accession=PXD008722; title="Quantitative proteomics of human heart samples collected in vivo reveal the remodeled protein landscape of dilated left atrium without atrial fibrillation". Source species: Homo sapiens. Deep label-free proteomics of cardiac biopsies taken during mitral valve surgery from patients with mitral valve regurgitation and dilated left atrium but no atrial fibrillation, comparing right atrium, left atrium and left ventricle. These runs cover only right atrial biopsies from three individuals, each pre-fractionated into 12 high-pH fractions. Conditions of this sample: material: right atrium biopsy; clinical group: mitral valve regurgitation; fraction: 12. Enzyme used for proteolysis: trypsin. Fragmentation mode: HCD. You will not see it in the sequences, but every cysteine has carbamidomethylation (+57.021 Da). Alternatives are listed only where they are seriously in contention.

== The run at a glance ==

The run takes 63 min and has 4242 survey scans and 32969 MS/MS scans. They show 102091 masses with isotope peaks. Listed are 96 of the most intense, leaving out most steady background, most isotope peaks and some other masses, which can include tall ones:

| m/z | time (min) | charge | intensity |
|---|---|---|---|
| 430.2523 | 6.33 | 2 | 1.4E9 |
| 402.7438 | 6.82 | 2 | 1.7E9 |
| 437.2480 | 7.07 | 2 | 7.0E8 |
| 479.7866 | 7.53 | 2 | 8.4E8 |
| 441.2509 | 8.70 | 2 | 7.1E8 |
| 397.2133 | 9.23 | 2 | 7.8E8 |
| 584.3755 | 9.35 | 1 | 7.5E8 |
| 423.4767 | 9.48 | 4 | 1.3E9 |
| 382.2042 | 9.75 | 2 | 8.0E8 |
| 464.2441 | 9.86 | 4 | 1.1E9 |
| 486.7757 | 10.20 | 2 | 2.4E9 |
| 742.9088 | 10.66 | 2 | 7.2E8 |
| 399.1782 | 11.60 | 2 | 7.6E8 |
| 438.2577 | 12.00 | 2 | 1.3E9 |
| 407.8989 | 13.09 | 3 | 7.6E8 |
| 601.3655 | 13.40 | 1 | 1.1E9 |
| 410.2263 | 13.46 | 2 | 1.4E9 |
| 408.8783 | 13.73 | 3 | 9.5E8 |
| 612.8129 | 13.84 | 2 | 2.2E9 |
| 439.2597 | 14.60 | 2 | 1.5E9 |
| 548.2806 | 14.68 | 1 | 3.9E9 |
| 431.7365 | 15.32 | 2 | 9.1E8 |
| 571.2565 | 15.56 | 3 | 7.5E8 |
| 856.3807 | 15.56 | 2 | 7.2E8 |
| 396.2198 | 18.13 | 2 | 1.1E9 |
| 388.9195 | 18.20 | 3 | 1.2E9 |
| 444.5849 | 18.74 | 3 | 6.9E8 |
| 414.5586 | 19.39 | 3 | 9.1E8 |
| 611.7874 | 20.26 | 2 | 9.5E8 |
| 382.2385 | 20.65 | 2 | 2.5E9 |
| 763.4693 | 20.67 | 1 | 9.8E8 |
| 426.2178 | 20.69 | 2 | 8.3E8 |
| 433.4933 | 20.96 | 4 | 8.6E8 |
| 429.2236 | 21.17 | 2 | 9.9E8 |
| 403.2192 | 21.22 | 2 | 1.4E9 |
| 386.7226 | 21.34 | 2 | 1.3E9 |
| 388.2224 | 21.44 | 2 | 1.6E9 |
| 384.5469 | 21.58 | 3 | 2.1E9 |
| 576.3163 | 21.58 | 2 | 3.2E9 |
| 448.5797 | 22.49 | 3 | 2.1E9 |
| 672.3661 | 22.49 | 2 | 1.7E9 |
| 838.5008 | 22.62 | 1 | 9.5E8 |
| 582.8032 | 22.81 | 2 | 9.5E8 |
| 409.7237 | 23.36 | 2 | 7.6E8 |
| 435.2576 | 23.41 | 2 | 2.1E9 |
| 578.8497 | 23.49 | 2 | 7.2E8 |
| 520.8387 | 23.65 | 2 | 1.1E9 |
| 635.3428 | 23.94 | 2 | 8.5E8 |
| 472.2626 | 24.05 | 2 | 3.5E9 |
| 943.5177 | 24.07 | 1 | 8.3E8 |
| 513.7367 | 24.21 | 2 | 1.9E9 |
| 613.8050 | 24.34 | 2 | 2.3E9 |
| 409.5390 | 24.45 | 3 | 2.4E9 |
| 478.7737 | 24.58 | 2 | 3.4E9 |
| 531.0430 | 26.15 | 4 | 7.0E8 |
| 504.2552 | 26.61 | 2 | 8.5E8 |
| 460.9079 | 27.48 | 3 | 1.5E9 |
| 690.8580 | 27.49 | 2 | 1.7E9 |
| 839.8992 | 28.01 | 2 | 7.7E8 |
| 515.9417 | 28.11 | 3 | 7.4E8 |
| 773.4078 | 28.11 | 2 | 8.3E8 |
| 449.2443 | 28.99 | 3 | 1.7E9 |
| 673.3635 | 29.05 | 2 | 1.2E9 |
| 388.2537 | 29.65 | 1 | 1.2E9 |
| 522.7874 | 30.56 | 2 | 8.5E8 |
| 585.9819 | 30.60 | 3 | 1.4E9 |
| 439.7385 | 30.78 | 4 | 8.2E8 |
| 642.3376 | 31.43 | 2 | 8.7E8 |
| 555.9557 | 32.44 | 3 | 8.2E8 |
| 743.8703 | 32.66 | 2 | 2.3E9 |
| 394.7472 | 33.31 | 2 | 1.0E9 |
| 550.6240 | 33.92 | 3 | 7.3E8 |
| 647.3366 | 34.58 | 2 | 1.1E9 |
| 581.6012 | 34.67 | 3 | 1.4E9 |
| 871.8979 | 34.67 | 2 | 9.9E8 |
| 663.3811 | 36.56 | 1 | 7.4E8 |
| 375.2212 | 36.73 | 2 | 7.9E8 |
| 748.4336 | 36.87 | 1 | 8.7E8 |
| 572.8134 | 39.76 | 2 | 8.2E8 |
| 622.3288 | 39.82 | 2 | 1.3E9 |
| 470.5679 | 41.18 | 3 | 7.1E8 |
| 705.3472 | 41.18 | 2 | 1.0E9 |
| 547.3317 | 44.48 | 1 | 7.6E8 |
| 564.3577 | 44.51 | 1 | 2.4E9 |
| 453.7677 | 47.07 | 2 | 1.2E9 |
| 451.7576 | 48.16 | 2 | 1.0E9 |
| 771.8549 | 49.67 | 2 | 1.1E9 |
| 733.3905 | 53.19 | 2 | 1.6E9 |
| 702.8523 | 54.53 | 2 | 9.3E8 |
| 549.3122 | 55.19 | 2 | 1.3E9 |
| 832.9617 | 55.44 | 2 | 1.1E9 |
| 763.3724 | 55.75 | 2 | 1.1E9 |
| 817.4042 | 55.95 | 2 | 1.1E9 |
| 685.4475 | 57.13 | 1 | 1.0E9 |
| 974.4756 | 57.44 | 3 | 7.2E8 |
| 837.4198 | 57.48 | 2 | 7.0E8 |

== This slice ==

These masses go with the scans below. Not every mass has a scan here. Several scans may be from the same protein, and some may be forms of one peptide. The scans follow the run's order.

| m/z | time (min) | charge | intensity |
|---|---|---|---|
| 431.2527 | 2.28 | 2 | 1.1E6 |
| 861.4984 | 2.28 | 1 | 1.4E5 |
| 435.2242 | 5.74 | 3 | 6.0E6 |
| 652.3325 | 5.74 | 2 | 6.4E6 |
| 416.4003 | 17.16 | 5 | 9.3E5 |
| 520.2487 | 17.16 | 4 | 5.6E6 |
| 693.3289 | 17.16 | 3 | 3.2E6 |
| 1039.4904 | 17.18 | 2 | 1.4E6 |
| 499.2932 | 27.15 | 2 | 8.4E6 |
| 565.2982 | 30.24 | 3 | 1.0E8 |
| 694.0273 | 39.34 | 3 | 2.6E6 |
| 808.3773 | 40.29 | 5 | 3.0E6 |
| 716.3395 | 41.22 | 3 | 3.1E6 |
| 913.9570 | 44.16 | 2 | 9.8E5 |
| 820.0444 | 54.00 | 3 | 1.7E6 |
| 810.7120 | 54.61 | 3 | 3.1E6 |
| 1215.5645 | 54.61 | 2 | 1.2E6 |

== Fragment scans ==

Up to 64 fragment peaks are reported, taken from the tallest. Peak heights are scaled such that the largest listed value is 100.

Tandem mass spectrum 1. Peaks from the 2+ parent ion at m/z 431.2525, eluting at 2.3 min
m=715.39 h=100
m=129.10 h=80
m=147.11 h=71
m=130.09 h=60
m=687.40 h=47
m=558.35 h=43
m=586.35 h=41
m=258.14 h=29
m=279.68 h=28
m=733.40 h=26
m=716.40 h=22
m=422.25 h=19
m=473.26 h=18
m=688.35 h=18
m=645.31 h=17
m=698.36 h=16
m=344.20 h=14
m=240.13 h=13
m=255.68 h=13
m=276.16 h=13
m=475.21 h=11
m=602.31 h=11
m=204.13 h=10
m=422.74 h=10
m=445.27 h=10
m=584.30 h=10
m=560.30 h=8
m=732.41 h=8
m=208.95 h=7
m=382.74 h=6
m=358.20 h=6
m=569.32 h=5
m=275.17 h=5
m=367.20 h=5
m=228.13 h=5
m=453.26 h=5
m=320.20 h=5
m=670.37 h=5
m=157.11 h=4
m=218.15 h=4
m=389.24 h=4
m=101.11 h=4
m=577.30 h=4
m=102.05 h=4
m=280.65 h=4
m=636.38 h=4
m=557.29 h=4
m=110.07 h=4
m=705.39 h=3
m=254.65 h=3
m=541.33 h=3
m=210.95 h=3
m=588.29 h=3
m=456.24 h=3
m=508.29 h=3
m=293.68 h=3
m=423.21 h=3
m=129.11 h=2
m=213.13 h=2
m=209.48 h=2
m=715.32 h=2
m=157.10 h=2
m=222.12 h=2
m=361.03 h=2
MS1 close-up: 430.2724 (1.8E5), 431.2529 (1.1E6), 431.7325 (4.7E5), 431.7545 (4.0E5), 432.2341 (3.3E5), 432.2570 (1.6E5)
Potential peptides:
  RKGMLEK	0.98
Protein: Spectrin alpha chain, non-erythrocytic 1 (SPTAN1, Q13813)
Assignments:
m=715.39 h=100 <b6>
m=129.10 h=80 <y1-H2O>
m=147.11 h=71 <y1>
m=130.09 h=60 <y1-NH3>
m=687.40 h=47 <a6>
m=558.35 h=43 <a5>
m=586.35 h=41 <b5>
m=258.14 h=29 <y2-H2O>
m=279.68 h=28 <?>
m=733.40 h=26 <?>
m=716.40 h=22 <?>
m=422.25 h=19 <parent-H2O++>
m=473.26 h=18 <b4>
m=688.35 h=18 <?>
m=645.31 h=17 <?>
m=698.36 h=16 <b6-NH3>
m=344.20 h=14 <?>
m=240.13 h=13 <?>
m=255.68 h=13 <?>
m=276.16 h=13 <y2>
m=475.21 h=11 <?>
m=602.31 h=11 <?>
m=204.13 h=10 <?>
m=422.74 h=10 <parent-NH3++>
m=445.27 h=10 <a4>
m=584.30 h=10 <?>
m=560.30 h=8 <?>
m=732.41 h=8 <?>
m=208.95 h=7 <?>
m=382.74 h=6 <?>
m=358.20 h=6 <b6++>
m=569.32 h=5 <b5-NH3>
m=275.17 h=5 <?>
m=367.20 h=5 <?>
m=228.13 h=5 <b4-H2O++>
m=453.26 h=5 <?>
m=320.20 h=5 <?>
m=670.37 h=5 <?>
m=157.11 h=4 <?>
m=218.15 h=4 <?>
m=389.24 h=4 <y3>
m=101.11 h=4 <K immonium>
m=577.30 h=4 <y5>
m=102.05 h=4 <E immonium>
m=280.65 h=4 <?>
m=636.38 h=4 <?>
m=557.29 h=4 <?>
m=110.07 h=4 <?>
m=705.39 h=3 <y6>
m=254.65 h=3 <?>
m=541.33 h=3 <?>
m=210.95 h=3 <?>
m=588.29 h=3 <?>
m=456.24 h=3 <b4-NH3>
m=508.29 h=3 <?>
m=293.68 h=3 <b5++>
m=423.21 h=3 <?>
m=129.11 h=2 <?>
m=213.13 h=2 <?>
m=209.48 h=2 <?>
m=715.32 h=2 <?>
m=157.10 h=2 <?>
m=222.12 h=2 <?>
m=361.03 h=2 <?>

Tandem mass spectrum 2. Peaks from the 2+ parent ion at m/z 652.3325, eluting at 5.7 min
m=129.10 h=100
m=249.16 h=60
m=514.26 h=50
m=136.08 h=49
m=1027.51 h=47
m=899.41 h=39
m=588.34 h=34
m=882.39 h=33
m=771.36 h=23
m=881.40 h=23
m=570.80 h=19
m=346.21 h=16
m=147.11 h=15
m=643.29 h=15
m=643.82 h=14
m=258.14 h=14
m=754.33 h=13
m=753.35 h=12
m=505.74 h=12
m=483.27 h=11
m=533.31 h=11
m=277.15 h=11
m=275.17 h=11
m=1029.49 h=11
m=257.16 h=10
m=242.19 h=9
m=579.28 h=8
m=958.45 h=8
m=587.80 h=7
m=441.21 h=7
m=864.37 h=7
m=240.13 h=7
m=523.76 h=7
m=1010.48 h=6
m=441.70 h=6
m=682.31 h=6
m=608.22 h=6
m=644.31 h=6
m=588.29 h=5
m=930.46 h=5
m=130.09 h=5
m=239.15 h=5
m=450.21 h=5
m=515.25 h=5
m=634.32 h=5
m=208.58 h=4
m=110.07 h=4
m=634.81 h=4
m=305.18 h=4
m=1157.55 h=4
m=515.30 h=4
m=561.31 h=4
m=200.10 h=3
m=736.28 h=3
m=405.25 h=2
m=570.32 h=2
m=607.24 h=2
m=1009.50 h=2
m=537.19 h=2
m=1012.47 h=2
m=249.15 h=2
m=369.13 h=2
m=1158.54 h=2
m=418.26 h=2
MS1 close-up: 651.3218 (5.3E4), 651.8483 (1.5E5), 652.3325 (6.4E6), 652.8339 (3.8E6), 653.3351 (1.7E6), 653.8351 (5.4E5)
Potential peptides:
  YLKQQCHAQK	0.99
Protein: Carboxymethylenebutenolidase homolog (CMBL, Q96DG6)
Assignments:
m=129.10 h=100 <y1-H2O>
m=249.16 h=60 <a2>
m=514.26 h=50 <y8++>
m=136.08 h=49 <Y immonium>
m=1027.51 h=47 <y8>
m=899.41 h=39 <y7>
m=588.34 h=34 <?>
m=882.39 h=33 <y7-NH3>
m=771.36 h=23 <y6>
m=881.40 h=23 <?>
m=570.80 h=19 <y9++>
m=346.21 h=16 <y3>
m=147.11 h=15 <y1>
m=643.29 h=15 <y5>
m=643.82 h=14 <parent-NH3++>
m=258.14 h=14 <y2-NH3>
m=754.33 h=13 <y6-NH3>
m=753.35 h=12 <?>
m=505.74 h=12 <y8-NH3++>
m=483.27 h=11 <y4>
m=533.31 h=11 <b4>
m=277.15 h=11 <b2>
m=275.17 h=11 <y2>
m=1029.49 h=11 <b8>
m=257.16 h=10 <y2-H2O>
m=242.19 h=9 <internal LK>
m=579.28 h=8 <b9++>
m=958.45 h=8 <b7>
m=587.80 h=7 <?>
m=441.21 h=7 <?>
m=864.37 h=7 <?>
m=240.13 h=7 <?>
m=523.76 h=7 <?>
m=1010.48 h=6 <y8-NH3>
m=441.70 h=6 <y7-NH3++>
m=682.31 h=6 <?>
m=608.22 h=6 <?>
m=644.31 h=6 <?>
m=588.29 h=5 <?>
m=930.46 h=5 <a7>
m=130.09 h=5 <y1-NH3>
m=239.15 h=5 <?>
m=450.21 h=5 <y7++>
m=515.25 h=5 <b8++>
m=634.32 h=5 <?>
m=208.58 h=4 <?>
m=110.07 h=4 <H immonium>
m=634.81 h=4 <?>
m=305.18 h=4 <?>
m=1157.55 h=4 <b9>
m=515.30 h=4 <b4-H2O>
m=561.31 h=4 <?>
m=200.10 h=3 <internal AQ>
m=736.28 h=3 <?>
m=405.25 h=2 <b3>
m=570.32 h=2 <?>
m=607.24 h=2 <?>
m=1009.50 h=2 <?>
m=537.19 h=2 <?>
m=1012.47 h=2 <b8-NH3>
m=249.15 h=2 <?>
m=369.13 h=2 <internal CHA>
m=1158.54 h=2 <?>
m=418.26 h=2 <?>

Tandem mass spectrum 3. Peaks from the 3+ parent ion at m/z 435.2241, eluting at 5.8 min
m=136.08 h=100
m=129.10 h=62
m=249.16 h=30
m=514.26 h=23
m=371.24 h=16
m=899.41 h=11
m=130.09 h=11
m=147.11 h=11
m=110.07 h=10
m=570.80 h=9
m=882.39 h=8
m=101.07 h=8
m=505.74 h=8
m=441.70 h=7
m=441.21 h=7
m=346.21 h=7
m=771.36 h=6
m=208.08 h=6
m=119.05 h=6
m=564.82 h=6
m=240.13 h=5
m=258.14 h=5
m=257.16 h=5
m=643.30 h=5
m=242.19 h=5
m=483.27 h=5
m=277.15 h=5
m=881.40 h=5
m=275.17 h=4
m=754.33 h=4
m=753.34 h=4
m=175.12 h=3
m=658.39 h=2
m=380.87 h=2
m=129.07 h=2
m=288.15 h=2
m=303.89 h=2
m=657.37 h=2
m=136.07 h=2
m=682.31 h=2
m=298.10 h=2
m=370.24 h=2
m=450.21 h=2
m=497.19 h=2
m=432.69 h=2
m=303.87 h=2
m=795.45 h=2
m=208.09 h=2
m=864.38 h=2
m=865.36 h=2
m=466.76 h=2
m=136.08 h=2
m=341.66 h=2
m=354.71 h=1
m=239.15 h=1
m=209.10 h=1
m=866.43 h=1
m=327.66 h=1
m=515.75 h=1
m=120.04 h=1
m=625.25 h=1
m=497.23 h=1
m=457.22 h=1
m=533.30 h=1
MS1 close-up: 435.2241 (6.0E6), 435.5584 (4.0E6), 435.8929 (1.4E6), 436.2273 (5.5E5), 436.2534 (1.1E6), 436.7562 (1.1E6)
Same neutral mass as scan 2, in a different charge state and at about the same time. Shared peaks include scan 2's y3, y4, y5, y6, y7, y7++, y8++ and y9++.
Potential peptides:
  YLKQQCHAQK	0.99
Protein: Carboxymethylenebutenolidase homolog (CMBL, Q96DG6)
Assignments:
m=136.08 h=100 <Y immonium>
m=129.10 h=62 <y1-H2O>
m=249.16 h=30 <a2>
m=514.26 h=23 <y8++>
m=371.24 h=16 <?>
m=899.41 h=11 <y7>
m=130.09 h=11 <y1-NH3>
m=147.11 h=11 <y1>
m=110.07 h=10 <H immonium>
m=570.80 h=9 <y9++>
m=882.39 h=8 <y7-NH3>
m=101.07 h=8 <Q immonium>
m=505.74 h=8 <y8-NH3++>
m=441.70 h=7 <y7-NH3++>
m=441.21 h=7 <?>
m=346.21 h=7 <y3>
m=771.36 h=6 <y6>
m=208.08 h=6 <?>
m=119.05 h=6 <?>
m=564.82 h=6 <?>
m=240.13 h=5 <?>
m=258.14 h=5 <y2-NH3>
m=257.16 h=5 <y2-H2O>
m=643.30 h=5 <y5>
m=242.19 h=5 <internal LK>
m=483.27 h=5 <y4>
m=277.15 h=5 <b2>
m=881.40 h=5 <?>
m=275.17 h=4 <y2>
m=754.33 h=4 <y6-NH3>
m=753.34 h=4 <?>
m=175.12 h=3 <?>
m=658.39 h=2 <?>
m=380.87 h=2 <y9+++>
m=129.07 h=2 <?>
m=288.15 h=2 <?>
m=303.89 h=2 <?>
m=657.37 h=2 <?>
m=136.07 h=2 <?>
m=682.31 h=2 <?>
m=298.10 h=2 <internal CH>
m=370.24 h=2 <internal LKQ>
m=450.21 h=2 <y7++>
m=497.19 h=2 <internal QCHA>
m=432.69 h=2 <?>
m=303.87 h=2 <?>
m=795.45 h=2 <?>
m=208.09 h=2 <?>
m=864.38 h=2 <?>
m=865.36 h=2 <?>
m=466.76 h=2 <?>
m=136.08 h=2 <?>
m=341.66 h=2 <?>
m=354.71 h=1 <?>
m=239.15 h=1 <?>
m=209.10 h=1 <internal HA>
m=866.43 h=1 <?>
m=327.66 h=1 <?>
m=515.75 h=1 <?>
m=120.04 h=1 <?>
m=625.25 h=1 <?>
m=497.23 h=1 <?>
m=457.22 h=1 <?>
m=533.30 h=1 <b4>

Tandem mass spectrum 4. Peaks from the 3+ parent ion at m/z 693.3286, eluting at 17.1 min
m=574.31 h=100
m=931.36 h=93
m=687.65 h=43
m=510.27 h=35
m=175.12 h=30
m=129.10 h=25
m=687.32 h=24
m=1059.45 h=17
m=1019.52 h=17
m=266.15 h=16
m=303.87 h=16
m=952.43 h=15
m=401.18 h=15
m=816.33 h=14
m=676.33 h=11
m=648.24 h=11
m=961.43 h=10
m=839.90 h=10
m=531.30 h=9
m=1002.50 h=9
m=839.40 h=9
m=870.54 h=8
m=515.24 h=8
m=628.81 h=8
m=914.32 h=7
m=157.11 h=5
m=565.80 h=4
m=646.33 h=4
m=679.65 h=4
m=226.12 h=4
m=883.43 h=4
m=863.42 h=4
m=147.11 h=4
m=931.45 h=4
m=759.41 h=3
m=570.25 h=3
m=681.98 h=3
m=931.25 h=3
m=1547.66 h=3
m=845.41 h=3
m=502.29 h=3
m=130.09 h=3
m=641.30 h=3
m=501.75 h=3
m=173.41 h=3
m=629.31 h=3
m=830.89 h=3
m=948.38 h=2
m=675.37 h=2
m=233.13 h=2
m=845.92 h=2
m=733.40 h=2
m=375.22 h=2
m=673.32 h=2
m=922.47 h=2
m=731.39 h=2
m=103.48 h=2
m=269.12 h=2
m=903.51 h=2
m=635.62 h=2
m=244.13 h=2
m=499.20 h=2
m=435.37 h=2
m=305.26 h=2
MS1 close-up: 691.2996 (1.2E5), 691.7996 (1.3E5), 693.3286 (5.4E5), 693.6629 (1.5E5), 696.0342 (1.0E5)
Potential peptides:
  REDCSPADKPYIDEARR	0.99
Protein: Carboxymethylenebutenolidase homolog (CMBL, Q96DG6)
Assignments:
m=574.31 h=100 <y9++>
m=931.36 h=93 <b8>
m=687.65 h=43 <parent-NH3+++>
m=510.27 h=35 <y8++>
m=175.12 h=30 <y1>
m=129.10 h=25 <?>
m=687.32 h=24 <parent-H2O+++>
m=1059.45 h=17 <b9>
m=1019.52 h=17 <y8>
m=266.15 h=16 <y4++>
m=303.87 h=16 <?>
m=952.43 h=15 <b16++>
m=401.18 h=15 <b3>
m=816.33 h=14 <b7>
m=676.33 h=11 <?>
m=648.24 h=11 <b5>
m=961.43 h=10 <y16++>
m=839.90 h=10 <y14++ M+1>
m=531.30 h=9 <y4>
m=1002.50 h=9 <y8-NH3>
m=839.40 h=9 <y14++>
m=870.54 h=8 <?>
m=515.24 h=8 <?>
m=628.81 h=8 <?>
m=914.32 h=7 <b8-NH3>
m=157.11 h=5 <y1-H2O>
m=565.80 h=4 <y9-NH3++>
m=646.33 h=4 <y5>
m=679.65 h=4 <?>
m=226.12 h=4 <?>
m=883.43 h=4 <?>
m=863.42 h=4 <?>
m=147.11 h=4 <?>
m=931.45 h=4 <?>
m=759.41 h=3 <y6>
m=570.25 h=3 <?>
m=681.98 h=3 <?>
m=931.25 h=3 <?>
m=1547.66 h=3 <b13>
m=845.41 h=3 <?>
m=502.29 h=3 <?>
m=130.09 h=3 <?>
m=641.30 h=3 <y16+++>
m=501.75 h=3 <y8-NH3++>
m=173.41 h=3 <?>
m=629.31 h=3 <y5-NH3>
m=830.89 h=3 <y14-NH3++>
m=948.38 h=2 <?>
m=675.37 h=2 <?>
m=233.13 h=2 <?>
m=845.92 h=2 <?>
m=733.40 h=2 <?>
m=375.22 h=2 <?>
m=673.32 h=2 <?>
m=922.47 h=2 <y7>
m=731.39 h=2 <?>
m=103.48 h=2 <?>
m=269.12 h=2 <b2-NH3>
m=903.51 h=2 <?>
m=635.62 h=2 <?>
m=244.13 h=2 <internal DK>
m=499.20 h=2 <?>
m=435.37 h=2 <?>
m=305.26 h=2 <?>

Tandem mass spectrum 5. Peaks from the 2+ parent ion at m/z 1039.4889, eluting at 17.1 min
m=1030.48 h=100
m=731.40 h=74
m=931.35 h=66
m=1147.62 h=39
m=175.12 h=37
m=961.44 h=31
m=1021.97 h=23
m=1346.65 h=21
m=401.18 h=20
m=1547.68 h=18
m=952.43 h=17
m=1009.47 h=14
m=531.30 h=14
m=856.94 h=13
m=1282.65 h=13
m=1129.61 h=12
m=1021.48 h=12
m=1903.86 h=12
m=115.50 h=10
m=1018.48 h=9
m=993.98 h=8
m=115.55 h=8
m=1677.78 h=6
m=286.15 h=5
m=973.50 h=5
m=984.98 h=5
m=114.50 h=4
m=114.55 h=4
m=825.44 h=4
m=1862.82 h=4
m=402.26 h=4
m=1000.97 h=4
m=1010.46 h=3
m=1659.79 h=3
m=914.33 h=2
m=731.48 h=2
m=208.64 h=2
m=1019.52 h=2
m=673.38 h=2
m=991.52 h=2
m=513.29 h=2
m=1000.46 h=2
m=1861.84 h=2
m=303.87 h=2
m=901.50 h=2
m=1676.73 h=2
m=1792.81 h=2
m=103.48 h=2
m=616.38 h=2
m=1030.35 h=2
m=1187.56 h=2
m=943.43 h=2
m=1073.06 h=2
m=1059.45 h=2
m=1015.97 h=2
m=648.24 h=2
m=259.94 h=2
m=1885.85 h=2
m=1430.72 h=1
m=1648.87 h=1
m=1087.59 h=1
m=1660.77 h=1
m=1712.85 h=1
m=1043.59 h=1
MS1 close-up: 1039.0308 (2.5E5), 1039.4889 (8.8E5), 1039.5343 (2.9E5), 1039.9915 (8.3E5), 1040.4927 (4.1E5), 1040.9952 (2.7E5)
The same neutral mass as scan 4, at another charge and at about the same time. Recurring here: that scan's b8, b9, b13, b16++, y1, y4, y8 and y16++.
Potential peptides:
  REDCSPADKPYIDEARR	0.99
Protein: Carboxymethylenebutenolidase homolog (CMBL, Q96DG6)
Assignments:
m=1030.48 h=100 <parent-H2O++>
m=731.40 h=74 <?>
m=931.35 h=66 <b8>
m=1147.62 h=39 <y9>
m=175.12 h=37 <y1>
m=961.44 h=31 <y16++>
m=1021.97 h=23 <?>
m=1346.65 h=21 <?>
m=401.18 h=20 <b3>
m=1547.68 h=18 <b13>
m=952.43 h=17 <b16++>
m=1009.47 h=14 <?>
m=531.30 h=14 <y4>
m=856.94 h=13 <?>
m=1282.65 h=13 <?>
m=1129.61 h=12 <y9-H2O>
m=1021.48 h=12 <?>
m=1903.86 h=12 <b16>
m=115.50 h=10 <?>
m=1018.48 h=9 <?>
m=993.98 h=8 <?>
m=115.55 h=8 <?>
m=1677.78 h=6 <?>
m=286.15 h=5 <b2>
m=973.50 h=5 <?>
m=984.98 h=5 <?>
m=114.50 h=4 <?>
m=114.55 h=4 <?>
m=825.44 h=4 <?>
m=1862.82 h=4 <?>
m=402.26 h=4 <y3>
m=1000.97 h=4 <?>
m=1010.46 h=3 <?>
m=1659.79 h=3 <y14-H2O>
m=914.33 h=2 <b8-NH3>
m=731.48 h=2 <?>
m=208.64 h=2 <?>
m=1019.52 h=2 <y8>
m=673.38 h=2 <?>
m=991.52 h=2 <?>
m=513.29 h=2 <y4-H2O>
m=1000.46 h=2 <?>
m=1861.84 h=2 <?>
m=303.87 h=2 <?>
m=901.50 h=2 <?>
m=1676.73 h=2 <b14>
m=1792.81 h=2 <?>
m=103.48 h=2 <?>
m=616.38 h=2 <?>
m=1030.35 h=2 <?>
m=1187.56 h=2 <?>
m=943.43 h=2 <b16-H2O++>
m=1073.06 h=2 <?>
m=1059.45 h=2 <b9>
m=1015.97 h=2 <?>
m=648.24 h=2 <b5>
m=259.94 h=2 <?>
m=1885.85 h=2 <b16-H2O>
m=1430.72 h=1 <?>
m=1648.87 h=1 <?>
m=1087.59 h=1 <?>
m=1660.77 h=1 <y14-NH3>
m=1712.85 h=1 <?>
m=1043.59 h=1 <?>

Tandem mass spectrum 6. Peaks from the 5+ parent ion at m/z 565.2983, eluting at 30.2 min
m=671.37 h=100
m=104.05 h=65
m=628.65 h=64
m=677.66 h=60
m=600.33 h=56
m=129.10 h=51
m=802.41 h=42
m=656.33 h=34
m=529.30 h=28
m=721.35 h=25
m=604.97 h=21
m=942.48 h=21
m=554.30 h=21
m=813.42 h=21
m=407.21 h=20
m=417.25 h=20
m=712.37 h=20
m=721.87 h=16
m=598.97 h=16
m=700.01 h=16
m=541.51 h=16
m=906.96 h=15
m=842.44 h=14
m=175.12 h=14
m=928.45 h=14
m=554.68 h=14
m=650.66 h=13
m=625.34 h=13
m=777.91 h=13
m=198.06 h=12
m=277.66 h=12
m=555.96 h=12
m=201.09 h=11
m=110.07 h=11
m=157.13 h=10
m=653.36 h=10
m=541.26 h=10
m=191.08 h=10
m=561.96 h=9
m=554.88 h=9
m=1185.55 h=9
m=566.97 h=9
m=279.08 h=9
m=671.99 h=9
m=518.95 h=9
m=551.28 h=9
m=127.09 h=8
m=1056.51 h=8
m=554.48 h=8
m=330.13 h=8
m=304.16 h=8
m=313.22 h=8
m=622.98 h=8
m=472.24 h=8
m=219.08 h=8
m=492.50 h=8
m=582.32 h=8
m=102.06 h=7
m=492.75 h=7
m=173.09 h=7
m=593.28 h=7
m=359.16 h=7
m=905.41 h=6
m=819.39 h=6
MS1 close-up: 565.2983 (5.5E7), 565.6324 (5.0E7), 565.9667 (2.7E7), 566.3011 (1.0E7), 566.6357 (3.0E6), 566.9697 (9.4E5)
Potential peptides:
  EASVPLGTVVVPGDSDLELCRAHIER with an M+3 precursor	0.65
Protein: Diacylglycerol kinase zeta (DGKZ, Q13574), if the peptide is right
Assignments:
m=671.37 h=100 <?>
m=104.05 h=65 <?>
m=628.65 h=64 <?>
m=677.66 h=60 <?>
m=600.33 h=56 <?>
m=129.10 h=51 <?>
m=802.41 h=42 <?>
m=656.33 h=34 <?>
m=529.30 h=28 <?>
m=721.35 h=25 <?>
m=604.97 h=21 <?>
m=942.48 h=21 <?>
m=554.30 h=21 <y4>
m=813.42 h=21 <?>
m=407.21 h=20 <?>
m=417.25 h=20 <y3>
m=712.37 h=20 <?>
m=721.87 h=16 <?>
m=598.97 h=16 <?>
m=700.01 h=16 <?>
m=541.51 h=16 <?>
m=906.96 h=15 <?>
m=842.44 h=14 <?>
m=175.12 h=14 <y1>
m=928.45 h=14 <?>
m=554.68 h=14 <?>
m=650.66 h=13 <?>
m=625.34 h=13 <y5>
m=777.91 h=13 <?>
m=198.06 h=12 <?>
m=277.66 h=12 <y4++>
m=555.96 h=12 <?>
m=201.09 h=11 <b2>
m=110.07 h=11 <H immonium>
m=157.13 h=10 <?>
m=653.36 h=10 <?>
m=541.26 h=10 <?>
m=191.08 h=10 <?>
m=561.96 h=9 <?>
m=554.88 h=9 <?>
m=1185.55 h=9 <?>
m=566.97 h=9 <?>
m=279.08 h=9 <?>
m=671.99 h=9 <?>
m=518.95 h=9 <?>
m=551.28 h=9 <?>
m=127.09 h=8 <?>
m=1056.51 h=8 <?>
m=554.48 h=8 <?>
m=330.13 h=8 <?>
m=304.16 h=8 <y2>
m=313.22 h=8 <?>
m=622.98 h=8 <y16+++>
m=472.24 h=8 <?>
m=219.08 h=8 <?>
m=492.50 h=8 <?>
m=582.32 h=8 <?>
m=102.06 h=7 <a1>
m=492.75 h=7 <?>
m=173.09 h=7 <a2>
m=593.28 h=7 <?>
m=359.16 h=7 <?>
m=905.41 h=6 <?>
m=819.39 h=6 <?>

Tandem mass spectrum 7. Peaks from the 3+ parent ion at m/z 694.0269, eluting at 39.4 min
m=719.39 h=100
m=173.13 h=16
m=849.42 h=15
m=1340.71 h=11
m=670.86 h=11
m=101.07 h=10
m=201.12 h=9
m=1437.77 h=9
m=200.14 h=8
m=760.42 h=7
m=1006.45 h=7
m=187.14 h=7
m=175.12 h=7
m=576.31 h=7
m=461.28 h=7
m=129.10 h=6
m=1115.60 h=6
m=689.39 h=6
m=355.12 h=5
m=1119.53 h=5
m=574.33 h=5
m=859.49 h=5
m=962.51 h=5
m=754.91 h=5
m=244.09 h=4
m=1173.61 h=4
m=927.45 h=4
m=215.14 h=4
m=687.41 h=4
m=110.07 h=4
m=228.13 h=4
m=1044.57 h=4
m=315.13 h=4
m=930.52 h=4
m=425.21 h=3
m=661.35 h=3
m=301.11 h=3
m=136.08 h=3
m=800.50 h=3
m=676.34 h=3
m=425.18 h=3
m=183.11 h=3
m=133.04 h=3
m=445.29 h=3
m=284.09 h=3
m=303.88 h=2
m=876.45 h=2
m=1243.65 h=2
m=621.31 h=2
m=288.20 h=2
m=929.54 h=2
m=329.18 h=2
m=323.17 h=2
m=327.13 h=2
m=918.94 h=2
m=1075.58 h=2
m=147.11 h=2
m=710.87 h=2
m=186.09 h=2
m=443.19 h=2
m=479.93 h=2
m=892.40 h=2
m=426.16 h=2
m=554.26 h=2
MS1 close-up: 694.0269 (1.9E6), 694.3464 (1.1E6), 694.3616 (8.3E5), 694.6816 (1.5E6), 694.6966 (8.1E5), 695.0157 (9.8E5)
Potential peptides:
  SLQGDAAPPQGEELIEAAKR	0.99
Protein: Diacylglycerol kinase zeta (DGKZ, Q13574)
Assignments:
m=719.39 h=100 <y13++>
m=173.13 h=16 <a2>
m=849.42 h=15 <?>
m=1340.71 h=11 <y12>
m=670.86 h=11 <y12++>
m=101.07 h=10 <Q immonium>
m=201.12 h=9 <b2>
m=1437.77 h=9 <y13>
m=200.14 h=8 <internal AK>
m=760.42 h=7 <?>
m=1006.45 h=7 <?>
m=187.14 h=7 <?>
m=175.12 h=7 <y1>
m=576.31 h=7 <?>
m=461.28 h=7 <?>
m=129.10 h=6 <?>
m=1115.60 h=6 <y10>
m=689.39 h=6 <?>
m=355.12 h=5 <?>
m=1119.53 h=5 <?>
m=574.33 h=5 <y5>
m=859.49 h=5 <?>
m=962.51 h=5 <?>
m=754.91 h=5 <y14++>
m=244.09 h=4 <internal GDA>
m=1173.61 h=4 <?>
m=927.45 h=4 <?>
m=215.14 h=4 <?>
m=687.41 h=4 <y6>
m=110.07 h=4 <?>
m=228.13 h=4 <?>
m=1044.57 h=4 <?>
m=315.13 h=4 <internal QGE>
m=930.52 h=4 <?>
m=425.21 h=3 <?>
m=661.35 h=3 <?>
m=301.11 h=3 <internal QGD>
m=136.08 h=3 <?>
m=800.50 h=3 <y7>
m=676.34 h=3 <?>
m=425.18 h=3 <?>
m=183.11 h=3 <b2-H2O>
m=133.04 h=3 <?>
m=445.29 h=3 <y4>
m=284.09 h=3 <?>
m=303.88 h=2 <?>
m=876.45 h=2 <y17++>
m=1243.65 h=2 <y11>
m=621.31 h=2 <?>
m=288.20 h=2 <?>
m=929.54 h=2 <y8>
m=329.18 h=2 <b3>
m=323.17 h=2 <internal PPQ>
m=327.13 h=2 <?>
m=918.94 h=2 <?>
m=1075.58 h=2 <?>
m=147.11 h=2 <?>
m=710.87 h=2 <y13-NH3++>
m=186.09 h=2 <internal QG>
m=443.19 h=2 <?>
m=479.93 h=2 <?>
m=892.40 h=2 <?>
m=426.16 h=2 <?>
m=554.26 h=2 <b6-H2O>

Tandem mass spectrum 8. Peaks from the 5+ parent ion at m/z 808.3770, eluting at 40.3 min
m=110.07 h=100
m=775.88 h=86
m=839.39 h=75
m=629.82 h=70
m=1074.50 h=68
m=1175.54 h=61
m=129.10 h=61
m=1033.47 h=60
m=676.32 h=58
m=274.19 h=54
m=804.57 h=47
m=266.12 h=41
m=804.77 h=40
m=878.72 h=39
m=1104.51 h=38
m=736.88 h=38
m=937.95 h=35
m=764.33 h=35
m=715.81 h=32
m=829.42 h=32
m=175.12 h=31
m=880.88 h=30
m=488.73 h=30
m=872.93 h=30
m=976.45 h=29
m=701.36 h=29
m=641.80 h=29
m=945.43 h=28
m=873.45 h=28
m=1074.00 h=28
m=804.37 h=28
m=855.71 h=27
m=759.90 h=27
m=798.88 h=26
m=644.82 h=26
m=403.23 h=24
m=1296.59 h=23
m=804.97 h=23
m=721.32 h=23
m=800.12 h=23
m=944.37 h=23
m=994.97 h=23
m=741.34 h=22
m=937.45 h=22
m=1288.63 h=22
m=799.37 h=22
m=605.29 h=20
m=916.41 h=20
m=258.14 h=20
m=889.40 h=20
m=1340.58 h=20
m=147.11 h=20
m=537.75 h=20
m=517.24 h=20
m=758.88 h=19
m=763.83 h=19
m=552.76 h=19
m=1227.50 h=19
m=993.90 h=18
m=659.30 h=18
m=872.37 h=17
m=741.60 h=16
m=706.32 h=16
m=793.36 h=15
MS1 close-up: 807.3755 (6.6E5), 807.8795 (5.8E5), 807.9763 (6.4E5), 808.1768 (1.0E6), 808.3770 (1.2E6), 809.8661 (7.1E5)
Potential peptides:
  HQEHKGEIDAHEDSFKSADESGQALLAAGHYASDEVR with an M+3 precursor	0.99
Protein: Spectrin alpha chain, non-erythrocytic 1 (SPTAN1, Q13813)
Assignments:
m=110.07 h=100 <H immonium>
m=775.88 h=86 <?>
m=839.39 h=75 <y7>
m=629.82 h=70 <?>
m=1074.50 h=68 <b9>
m=1175.54 h=61 <y11>
m=129.10 h=61 <?>
m=1033.47 h=60 <y9>
m=676.32 h=58 <y6>
m=274.19 h=54 <y2>
m=804.57 h=47 <parent-NH3^5 M+1>
m=266.12 h=41 <b2>
m=804.77 h=40 <parent-NH3^5 M+2>
m=878.72 h=39 <b24+++>
m=1104.51 h=38 <y10>
m=736.88 h=38 <y14++>
m=937.95 h=35 <y18++ M+1>
m=764.33 h=35 <b20+++>
m=715.81 h=32 <?>
m=829.42 h=32 <y16++>
m=175.12 h=31 <y1>
m=880.88 h=30 <b15++>
m=488.73 h=30 <y8++>
m=872.93 h=30 <y17++>
m=976.45 h=29 <y8>
m=701.36 h=29 <y13++>
m=641.80 h=29 <b11++>
m=945.43 h=28 <?>
m=873.45 h=28 <?>
m=1074.00 h=28 <y21++>
m=804.37 h=28 <parent-NH3^5>
m=855.71 h=27 <?>
m=759.90 h=27 <?>
m=798.88 h=26 <?>
m=644.82 h=26 <y12++>
m=403.23 h=24 <y3>
m=1296.59 h=23 <?>
m=804.97 h=23 <parent-NH3^5 M+3>
m=721.32 h=23 <b19+++>
m=800.12 h=23 <?>
m=944.37 h=23 <?>
m=994.97 h=23 <y19++>
m=741.34 h=22 <?>
m=937.45 h=22 <y18++>
m=1288.63 h=22 <y12>
m=799.37 h=22 <?>
m=605.29 h=20 <y5>
m=916.41 h=20 <b25+++>
m=258.14 h=20 <?>
m=889.40 h=20 <?>
m=1340.58 h=20 <?>
m=147.11 h=20 <?>
m=537.75 h=20 <b9++>
m=517.24 h=20 <y9++>
m=758.88 h=19 <?>
m=763.83 h=19 <b13++>
m=552.76 h=19 <y10++>
m=1227.50 h=19 <?>
m=993.90 h=18 <?>
m=659.30 h=18 <b17+++>
m=872.37 h=17 <b15-NH3++>
m=741.60 h=16 <?>
m=706.32 h=16 <b12++>
m=793.36 h=15 <?>

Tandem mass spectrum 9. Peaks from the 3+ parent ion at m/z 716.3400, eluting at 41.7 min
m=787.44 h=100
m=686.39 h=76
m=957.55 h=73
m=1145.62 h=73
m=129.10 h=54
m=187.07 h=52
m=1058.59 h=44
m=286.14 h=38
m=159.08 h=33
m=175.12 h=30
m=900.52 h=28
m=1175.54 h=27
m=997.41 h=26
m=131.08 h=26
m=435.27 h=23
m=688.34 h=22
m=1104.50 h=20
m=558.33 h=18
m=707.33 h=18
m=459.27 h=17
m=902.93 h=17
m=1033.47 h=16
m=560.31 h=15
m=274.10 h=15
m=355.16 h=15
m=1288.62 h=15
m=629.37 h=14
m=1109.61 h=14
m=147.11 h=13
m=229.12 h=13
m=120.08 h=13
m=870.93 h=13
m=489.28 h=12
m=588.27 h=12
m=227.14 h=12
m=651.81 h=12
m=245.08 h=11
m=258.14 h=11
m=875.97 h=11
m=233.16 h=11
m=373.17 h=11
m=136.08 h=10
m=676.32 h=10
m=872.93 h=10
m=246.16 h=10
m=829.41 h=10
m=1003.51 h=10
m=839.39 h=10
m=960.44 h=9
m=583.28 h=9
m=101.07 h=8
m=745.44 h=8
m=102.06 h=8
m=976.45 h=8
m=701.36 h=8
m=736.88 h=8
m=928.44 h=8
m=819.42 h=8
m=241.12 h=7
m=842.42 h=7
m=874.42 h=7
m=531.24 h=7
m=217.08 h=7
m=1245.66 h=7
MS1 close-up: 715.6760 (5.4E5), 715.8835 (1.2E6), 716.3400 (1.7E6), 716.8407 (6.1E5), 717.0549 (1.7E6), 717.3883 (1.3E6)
Potential peptides:
  SADESGQALLAAGHYASDEVR	0.99
Protein: Spectrin alpha chain, non-erythrocytic 1 (SPTAN1, Q13813)
Assignments:
m=787.44 h=100 <?>
m=686.39 h=76 <?>
m=957.55 h=73 <?>
m=1145.62 h=73 <?>
m=129.10 h=54 <?>
m=187.07 h=52 <?>
m=1058.59 h=44 <?>
m=286.14 h=38 <?>
m=159.08 h=33 <b2>
m=175.12 h=30 <y1>
m=900.52 h=28 <?>
m=1175.54 h=27 <y11>
m=997.41 h=26 <?>
m=131.08 h=26 <a2>
m=435.27 h=23 <?>
m=688.34 h=22 <?>
m=1104.50 h=20 <y10>
m=558.33 h=18 <?>
m=707.33 h=18 <?>
m=459.27 h=17 <?>
m=902.93 h=17 <?>
m=1033.47 h=16 <y9>
m=560.31 h=15 <?>
m=274.10 h=15 <b3>
m=355.16 h=15 <?>
m=1288.62 h=15 <y12>
m=629.37 h=14 <?>
m=1109.61 h=14 <?>
m=147.11 h=13 <?>
m=229.12 h=13 <?>
m=120.08 h=13 <?>
m=870.93 h=13 <?>
m=489.28 h=12 <?>
m=588.27 h=12 <y11++>
m=227.14 h=12 <?>
m=651.81 h=12 <?>
m=245.08 h=11 <?>
m=258.14 h=11 <?>
m=875.97 h=11 <?>
m=233.16 h=11 <?>
m=373.17 h=11 <?>
m=136.08 h=10 <Y immonium>
m=676.32 h=10 <y6>
m=872.93 h=10 <y17++>
m=246.16 h=10 <?>
m=829.41 h=10 <y16++>
m=1003.51 h=10 <?>
m=839.39 h=10 <y7>
m=960.44 h=9 <?>
m=583.28 h=9 <?>
m=101.07 h=8 <Q immonium>
m=745.44 h=8 <?>
m=102.06 h=8 <E immonium>
m=976.45 h=8 <y8>
m=701.36 h=8 <y13++>
m=736.88 h=8 <y14++>
m=928.44 h=8 <y18-H2O++>
m=819.42 h=8 <?>
m=241.12 h=7 <?>
m=842.42 h=7 <?>
m=874.42 h=7 <?>
m=531.24 h=7 <?>
m=217.08 h=7 <?>
m=1245.66 h=7 <?>
Likely also present: DAVSTGLTGAVNVAR (2+, m/z 715.88): b2 187.07, y2 246.16, b3 286.14, b4 373.17, y4 459.27, b6 531.24, y5 558.33, y6 629.37, y7 686.39, y8 787.44, y9 900.52, y10 957.55, y11 1058.59, y12 1145.62

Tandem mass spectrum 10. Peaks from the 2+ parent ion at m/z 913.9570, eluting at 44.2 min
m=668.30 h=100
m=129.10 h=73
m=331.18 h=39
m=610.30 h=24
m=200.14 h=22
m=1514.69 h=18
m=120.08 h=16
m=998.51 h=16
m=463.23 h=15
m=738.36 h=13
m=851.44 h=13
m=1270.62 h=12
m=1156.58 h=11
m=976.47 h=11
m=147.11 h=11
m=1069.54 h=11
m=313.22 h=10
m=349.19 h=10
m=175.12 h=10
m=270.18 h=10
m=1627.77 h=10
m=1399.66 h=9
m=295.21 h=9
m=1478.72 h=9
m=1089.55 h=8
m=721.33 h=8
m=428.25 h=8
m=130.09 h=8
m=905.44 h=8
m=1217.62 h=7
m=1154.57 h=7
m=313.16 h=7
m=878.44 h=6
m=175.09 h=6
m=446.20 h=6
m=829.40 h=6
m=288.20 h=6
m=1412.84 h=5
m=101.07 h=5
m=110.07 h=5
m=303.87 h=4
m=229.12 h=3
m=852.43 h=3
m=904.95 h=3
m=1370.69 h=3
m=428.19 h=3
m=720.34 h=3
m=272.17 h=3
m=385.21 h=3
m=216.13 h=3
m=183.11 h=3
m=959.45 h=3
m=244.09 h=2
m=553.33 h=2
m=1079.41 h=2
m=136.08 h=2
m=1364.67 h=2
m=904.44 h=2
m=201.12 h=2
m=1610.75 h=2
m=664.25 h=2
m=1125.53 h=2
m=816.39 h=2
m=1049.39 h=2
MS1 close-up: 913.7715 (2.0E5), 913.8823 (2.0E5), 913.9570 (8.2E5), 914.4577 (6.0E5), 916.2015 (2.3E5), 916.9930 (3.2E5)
Potential peptides:
  AKLDENSAFLQFNW[+15.9949]K	0.90
Protein: Spectrin alpha chain, non-erythrocytic 1 (SPTAN1, Q13813)
Assignments:
m=668.30 h=100 <?>
m=129.10 h=73 <y1-H2O>
m=331.18 h=39 <y2-H2O>
m=610.30 h=24 <y4>
m=200.14 h=22 <b2>
m=1514.69 h=18 <y12>
m=120.08 h=16 <F immonium>
m=998.51 h=16 <y7>
m=463.23 h=15 <y3>
m=738.36 h=13 <y5>
m=851.44 h=13 <y6>
m=1270.62 h=12 <y10>
m=1156.58 h=11 <y9>
m=976.47 h=11 <b9>
m=147.11 h=11 <y1>
m=1069.54 h=11 <y8>
m=313.22 h=10 <b3>
m=349.19 h=10 <y2>
m=175.12 h=10 <?>
m=270.18 h=10 <?>
m=1627.77 h=10 <y13>
m=1399.66 h=9 <y11>
m=295.21 h=9 <b3-H2O>
m=1478.72 h=9 <b13>
m=1089.55 h=8 <b10>
m=721.33 h=8 <y5-NH3>
m=428.25 h=8 <b4>
m=130.09 h=8 <y1-NH3>
m=905.44 h=8 <parent-NH3++>
m=1217.62 h=7 <b11>
m=1154.57 h=7 <?>
m=313.16 h=7 <?>
m=878.44 h=6 <y14++>
m=175.09 h=6 <?>
m=446.20 h=6 <y3-NH3>
m=829.40 h=6 <b8>
m=288.20 h=6 <?>
m=1412.84 h=5 <?>
m=101.07 h=5 <Q immonium>
m=110.07 h=5 <?>
m=303.87 h=4 <?>
m=229.12 h=3 <internal LD>
m=852.43 h=3 <?>
m=904.95 h=3 <parent-H2O++>
m=1370.69 h=3 <?>
m=428.19 h=3 <?>
m=720.34 h=3 <?>
m=272.17 h=3 <?>
m=385.21 h=3 <?>
m=216.13 h=3 <?>
m=183.11 h=3 <b2-NH3>
m=959.45 h=3 <?>
m=244.09 h=2 <internal EN>
m=553.33 h=2 <?>
m=1079.41 h=2 <?>
m=136.08 h=2 <?>
m=1364.67 h=2 <b12>
m=904.44 h=2 <?>
m=201.12 h=2 <internal LD-CO>
m=1610.75 h=2 <y13-NH3>
m=664.25 h=2 <?>
m=1125.53 h=2 <?>
m=816.39 h=2 <?>
m=1049.39 h=2 <?>

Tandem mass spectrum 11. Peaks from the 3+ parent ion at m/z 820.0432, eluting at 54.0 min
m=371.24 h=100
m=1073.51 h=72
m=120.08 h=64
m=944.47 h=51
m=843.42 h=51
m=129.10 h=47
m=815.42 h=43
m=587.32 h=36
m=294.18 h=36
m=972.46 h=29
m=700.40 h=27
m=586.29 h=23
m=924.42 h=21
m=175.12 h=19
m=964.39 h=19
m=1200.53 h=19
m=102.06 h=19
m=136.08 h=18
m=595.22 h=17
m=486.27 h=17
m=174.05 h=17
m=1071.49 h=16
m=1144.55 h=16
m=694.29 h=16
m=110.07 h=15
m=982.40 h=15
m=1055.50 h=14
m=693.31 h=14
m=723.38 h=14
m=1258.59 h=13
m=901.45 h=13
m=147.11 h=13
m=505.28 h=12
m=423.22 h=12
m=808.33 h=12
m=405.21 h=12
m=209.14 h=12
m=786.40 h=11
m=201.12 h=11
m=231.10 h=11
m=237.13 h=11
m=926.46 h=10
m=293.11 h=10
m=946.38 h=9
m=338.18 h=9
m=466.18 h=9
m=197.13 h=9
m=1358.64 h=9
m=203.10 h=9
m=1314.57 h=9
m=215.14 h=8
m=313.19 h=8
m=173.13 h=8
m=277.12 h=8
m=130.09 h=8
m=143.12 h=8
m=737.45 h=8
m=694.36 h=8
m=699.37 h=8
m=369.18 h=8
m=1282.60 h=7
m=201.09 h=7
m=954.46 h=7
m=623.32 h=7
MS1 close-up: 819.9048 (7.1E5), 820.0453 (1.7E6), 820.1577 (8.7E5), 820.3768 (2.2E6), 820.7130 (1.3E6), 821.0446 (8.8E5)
Potential peptides:
  KASAFNSW[+31.9898]FENAEEDLTDPVR	0.85
Protein: Spectrin alpha chain, non-erythrocytic 1 (SPTAN1, Q13813)
Assignments:
m=371.24 h=100 <y3>
m=1073.51 h=72 <y9>
m=120.08 h=64 <F immonium>
m=944.47 h=51 <y8>
m=843.42 h=51 <?>
m=129.10 h=47 <?>
m=815.42 h=43 <y7>
m=587.32 h=36 <y5>
m=294.18 h=36 <?>
m=972.46 h=29 <?>
m=700.40 h=27 <y6>
m=586.29 h=23 <?>
m=924.42 h=21 <b8>
m=175.12 h=19 <y1>
m=964.39 h=19 <?>
m=1200.53 h=19 <b10>
m=102.06 h=19 <E immonium>
m=136.08 h=18 <?>
m=595.22 h=17 <?>
m=486.27 h=17 <y4>
m=174.05 h=17 <?>
m=1071.49 h=16 <b9>
m=1144.55 h=16 <y10>
m=694.29 h=16 <?>
m=110.07 h=15 <?>
m=982.40 h=15 <?>
m=1055.50 h=14 <y9-H2O>
m=693.31 h=14 <b12++>
m=723.38 h=14 <?>
m=1258.59 h=13 <y11>
m=901.45 h=13 <?>
m=147.11 h=13 <?>
m=505.28 h=12 <b5>
m=423.22 h=12 <?>
m=808.33 h=12 <?>
m=405.21 h=12 <?>
m=209.14 h=12 <?>
m=786.40 h=11 <?>
m=201.12 h=11 <?>
m=231.10 h=11 <?>
m=237.13 h=11 <?>
m=926.46 h=10 <y8-H2O>
m=293.11 h=10 <?>
m=946.38 h=9 <?>
m=338.18 h=9 <?>
m=466.18 h=9 <?>
m=197.13 h=9 <internal PV>
m=1358.64 h=9 <?>
m=203.10 h=9 <?>
m=1314.57 h=9 <b11>
m=215.14 h=8 <internal LT>
m=313.19 h=8 <?>
m=173.13 h=8 <?>
m=277.12 h=8 <internal FE>
m=130.09 h=8 <?>
m=143.12 h=8 <?>
m=737.45 h=8 <?>
m=694.36 h=8 <?>
m=699.37 h=8 <?>
m=369.18 h=8 <?>
m=1282.60 h=7 <?>
m=201.09 h=7 <internal AE>
m=954.46 h=7 <?>
m=623.32 h=7 <?>

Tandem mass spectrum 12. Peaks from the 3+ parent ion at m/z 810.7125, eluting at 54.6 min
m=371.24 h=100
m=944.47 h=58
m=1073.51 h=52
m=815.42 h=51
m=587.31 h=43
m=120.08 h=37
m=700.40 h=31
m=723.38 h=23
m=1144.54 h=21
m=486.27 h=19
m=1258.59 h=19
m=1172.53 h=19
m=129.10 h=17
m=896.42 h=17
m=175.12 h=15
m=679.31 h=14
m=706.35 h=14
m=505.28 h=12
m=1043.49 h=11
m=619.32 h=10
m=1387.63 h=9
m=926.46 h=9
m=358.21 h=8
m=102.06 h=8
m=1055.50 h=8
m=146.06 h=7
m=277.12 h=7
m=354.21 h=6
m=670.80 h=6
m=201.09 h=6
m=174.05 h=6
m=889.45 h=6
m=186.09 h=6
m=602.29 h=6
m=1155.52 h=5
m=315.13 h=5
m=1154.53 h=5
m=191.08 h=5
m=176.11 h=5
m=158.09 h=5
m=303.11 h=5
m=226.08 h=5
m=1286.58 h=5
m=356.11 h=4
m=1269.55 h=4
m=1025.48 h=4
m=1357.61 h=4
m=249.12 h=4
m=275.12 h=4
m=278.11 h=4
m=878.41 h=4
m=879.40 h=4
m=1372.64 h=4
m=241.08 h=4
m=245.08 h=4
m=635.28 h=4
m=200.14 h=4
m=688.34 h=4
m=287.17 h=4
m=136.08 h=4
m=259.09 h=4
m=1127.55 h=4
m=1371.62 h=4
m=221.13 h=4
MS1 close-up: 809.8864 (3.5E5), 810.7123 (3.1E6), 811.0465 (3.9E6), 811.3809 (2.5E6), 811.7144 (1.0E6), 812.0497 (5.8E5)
Against scan 11, this peptide measures about 27.99 Da lighter. Recurring here: scan 11's y4, y5, y6, y7, y8, y9, y10 and y11. Moved by the same mass, divided by the ion's charge: scan 11's b8 to 896.42, b9 to 1043.49, b10 to 1172.53, b11 to 1286.58, b12++ to 679.31.
Potential peptides:
  KASAFNSW[+3.9949]FENAEEDLTDPVR	0.90
Protein: Spectrin alpha chain, non-erythrocytic 1 (SPTAN1, Q13813)
Assignments:
m=371.24 h=100 <y3>
m=944.47 h=58 <y8>
m=1073.51 h=52 <y9>
m=815.42 h=51 <y7>
m=587.31 h=43 <y5>
m=120.08 h=37 <F immonium>
m=700.40 h=31 <y6>
m=723.38 h=23 <?>
m=1144.54 h=21 <y10>
m=486.27 h=19 <y4>
m=1258.59 h=19 <y11>
m=1172.53 h=19 <b10>
m=129.10 h=17 <?>
m=896.42 h=17 <b8>
m=175.12 h=15 <y1>
m=679.31 h=14 <b12++>
m=706.35 h=14 <b7>
m=505.28 h=12 <b5>
m=1043.49 h=11 <b9>
m=619.32 h=10 <b6>
m=1387.63 h=9 <y12>
m=926.46 h=9 <y8-H2O>
m=358.21 h=8 <b4>
m=102.06 h=8 <E immonium>
m=1055.50 h=8 <y9-H2O>
m=146.06 h=7 <?>
m=277.12 h=7 <internal FE>
m=354.21 h=6 <y3-NH3>
m=670.80 h=6 <b12-NH3++>
m=201.09 h=6 <internal AE>
m=174.05 h=6 <?>
m=889.45 h=6 <?>
m=186.09 h=6 <internal NA>
m=602.29 h=6 <b6-NH3>
m=1155.52 h=5 <?>
m=315.13 h=5 <internal ENA>
m=1154.53 h=5 <b10-H2O>
m=191.08 h=5 <?>
m=176.11 h=5 <?>
m=158.09 h=5 <y1-NH3>
m=303.11 h=5 <?>
m=226.08 h=5 <?>
m=1286.58 h=5 <b11>
m=356.11 h=4 <?>
m=1269.55 h=4 <b11-NH3>
m=1025.48 h=4 <b9-H2O>
m=1357.61 h=4 <b12>
m=249.12 h=4 <internal FE-CO>
m=275.12 h=4 <?>
m=278.11 h=4 <internal SW[+3.9949]>
m=878.41 h=4 <b8-H2O>
m=879.40 h=4 <b8-NH3>
m=1372.64 h=4 <?>
m=241.08 h=4 <internal EE-H2O>
m=245.08 h=4 <internal ED>
m=635.28 h=4 <b11-NH3++>
m=200.14 h=4 <b2>
m=688.34 h=4 <b7-H2O>
m=287.17 h=4 <b3>
m=136.08 h=4 <?>
m=259.09 h=4 <internal EE>
m=1127.55 h=4 <?>
m=1371.62 h=4 <?>
m=221.13 h=4 <?>

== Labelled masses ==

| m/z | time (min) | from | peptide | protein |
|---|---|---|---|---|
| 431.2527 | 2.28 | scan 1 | RKGMLEK | SPTAN1 |
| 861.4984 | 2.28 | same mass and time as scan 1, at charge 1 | RKGMLEK | SPTAN1 |
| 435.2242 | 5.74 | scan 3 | YLKQQCHAQK | CMBL |
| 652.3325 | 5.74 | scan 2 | YLKQQCHAQK | CMBL |
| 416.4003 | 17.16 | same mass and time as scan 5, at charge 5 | REDCSPADKPYIDEARR | CMBL |
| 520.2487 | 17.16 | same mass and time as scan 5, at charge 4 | REDCSPADKPYIDEARR | CMBL |
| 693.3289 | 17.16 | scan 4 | REDCSPADKPYIDEARR | CMBL |
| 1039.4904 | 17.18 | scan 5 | REDCSPADKPYIDEARR | CMBL |
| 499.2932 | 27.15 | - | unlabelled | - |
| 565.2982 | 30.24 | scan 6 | EASVPLGTVVVPGDSDLELCRAHIER with an M+3 precursor (uncertain) | DGKZ, if the peptide is right |
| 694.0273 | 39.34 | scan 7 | SLQGDAAPPQGEELIEAAKR | DGKZ |
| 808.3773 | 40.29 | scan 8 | HQEHKGEIDAHEDSFKSADESGQALLAAGHYASDEVR with an M+3 precursor | SPTAN1 |
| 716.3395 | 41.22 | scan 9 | SADESGQALLAAGHYASDEVR | SPTAN1 |
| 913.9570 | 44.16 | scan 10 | AKLDENSAFLQFNW[+15.9949]K | SPTAN1 |
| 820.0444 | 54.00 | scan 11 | KASAFNSW[+31.9898]FENAEEDLTDPVR | SPTAN1 |
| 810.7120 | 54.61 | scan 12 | KASAFNSW[+3.9949]FENAEEDLTDPVR | SPTAN1 |
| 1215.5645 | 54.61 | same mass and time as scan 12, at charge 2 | KASAFNSW[+3.9949]FENAEEDLTDPVR | SPTAN1 |

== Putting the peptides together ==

- Scans 1, 8, 9, 10, 11 and 12: 5 peptides of Spectrin alpha chain, non-erythrocytic 1 (SPTAN1, Q13813). These scans cover residues 403-439, 1083-1089, 1970-1984 and 2099-2119 of its 2472 residues.
- Scans 2, 3, 4 and 5: 2 peptides of Carboxymethylenebutenolidase homolog (CMBL, Q96DG6). These scans cover residues 116-125 and 219-235 of its 245 residues.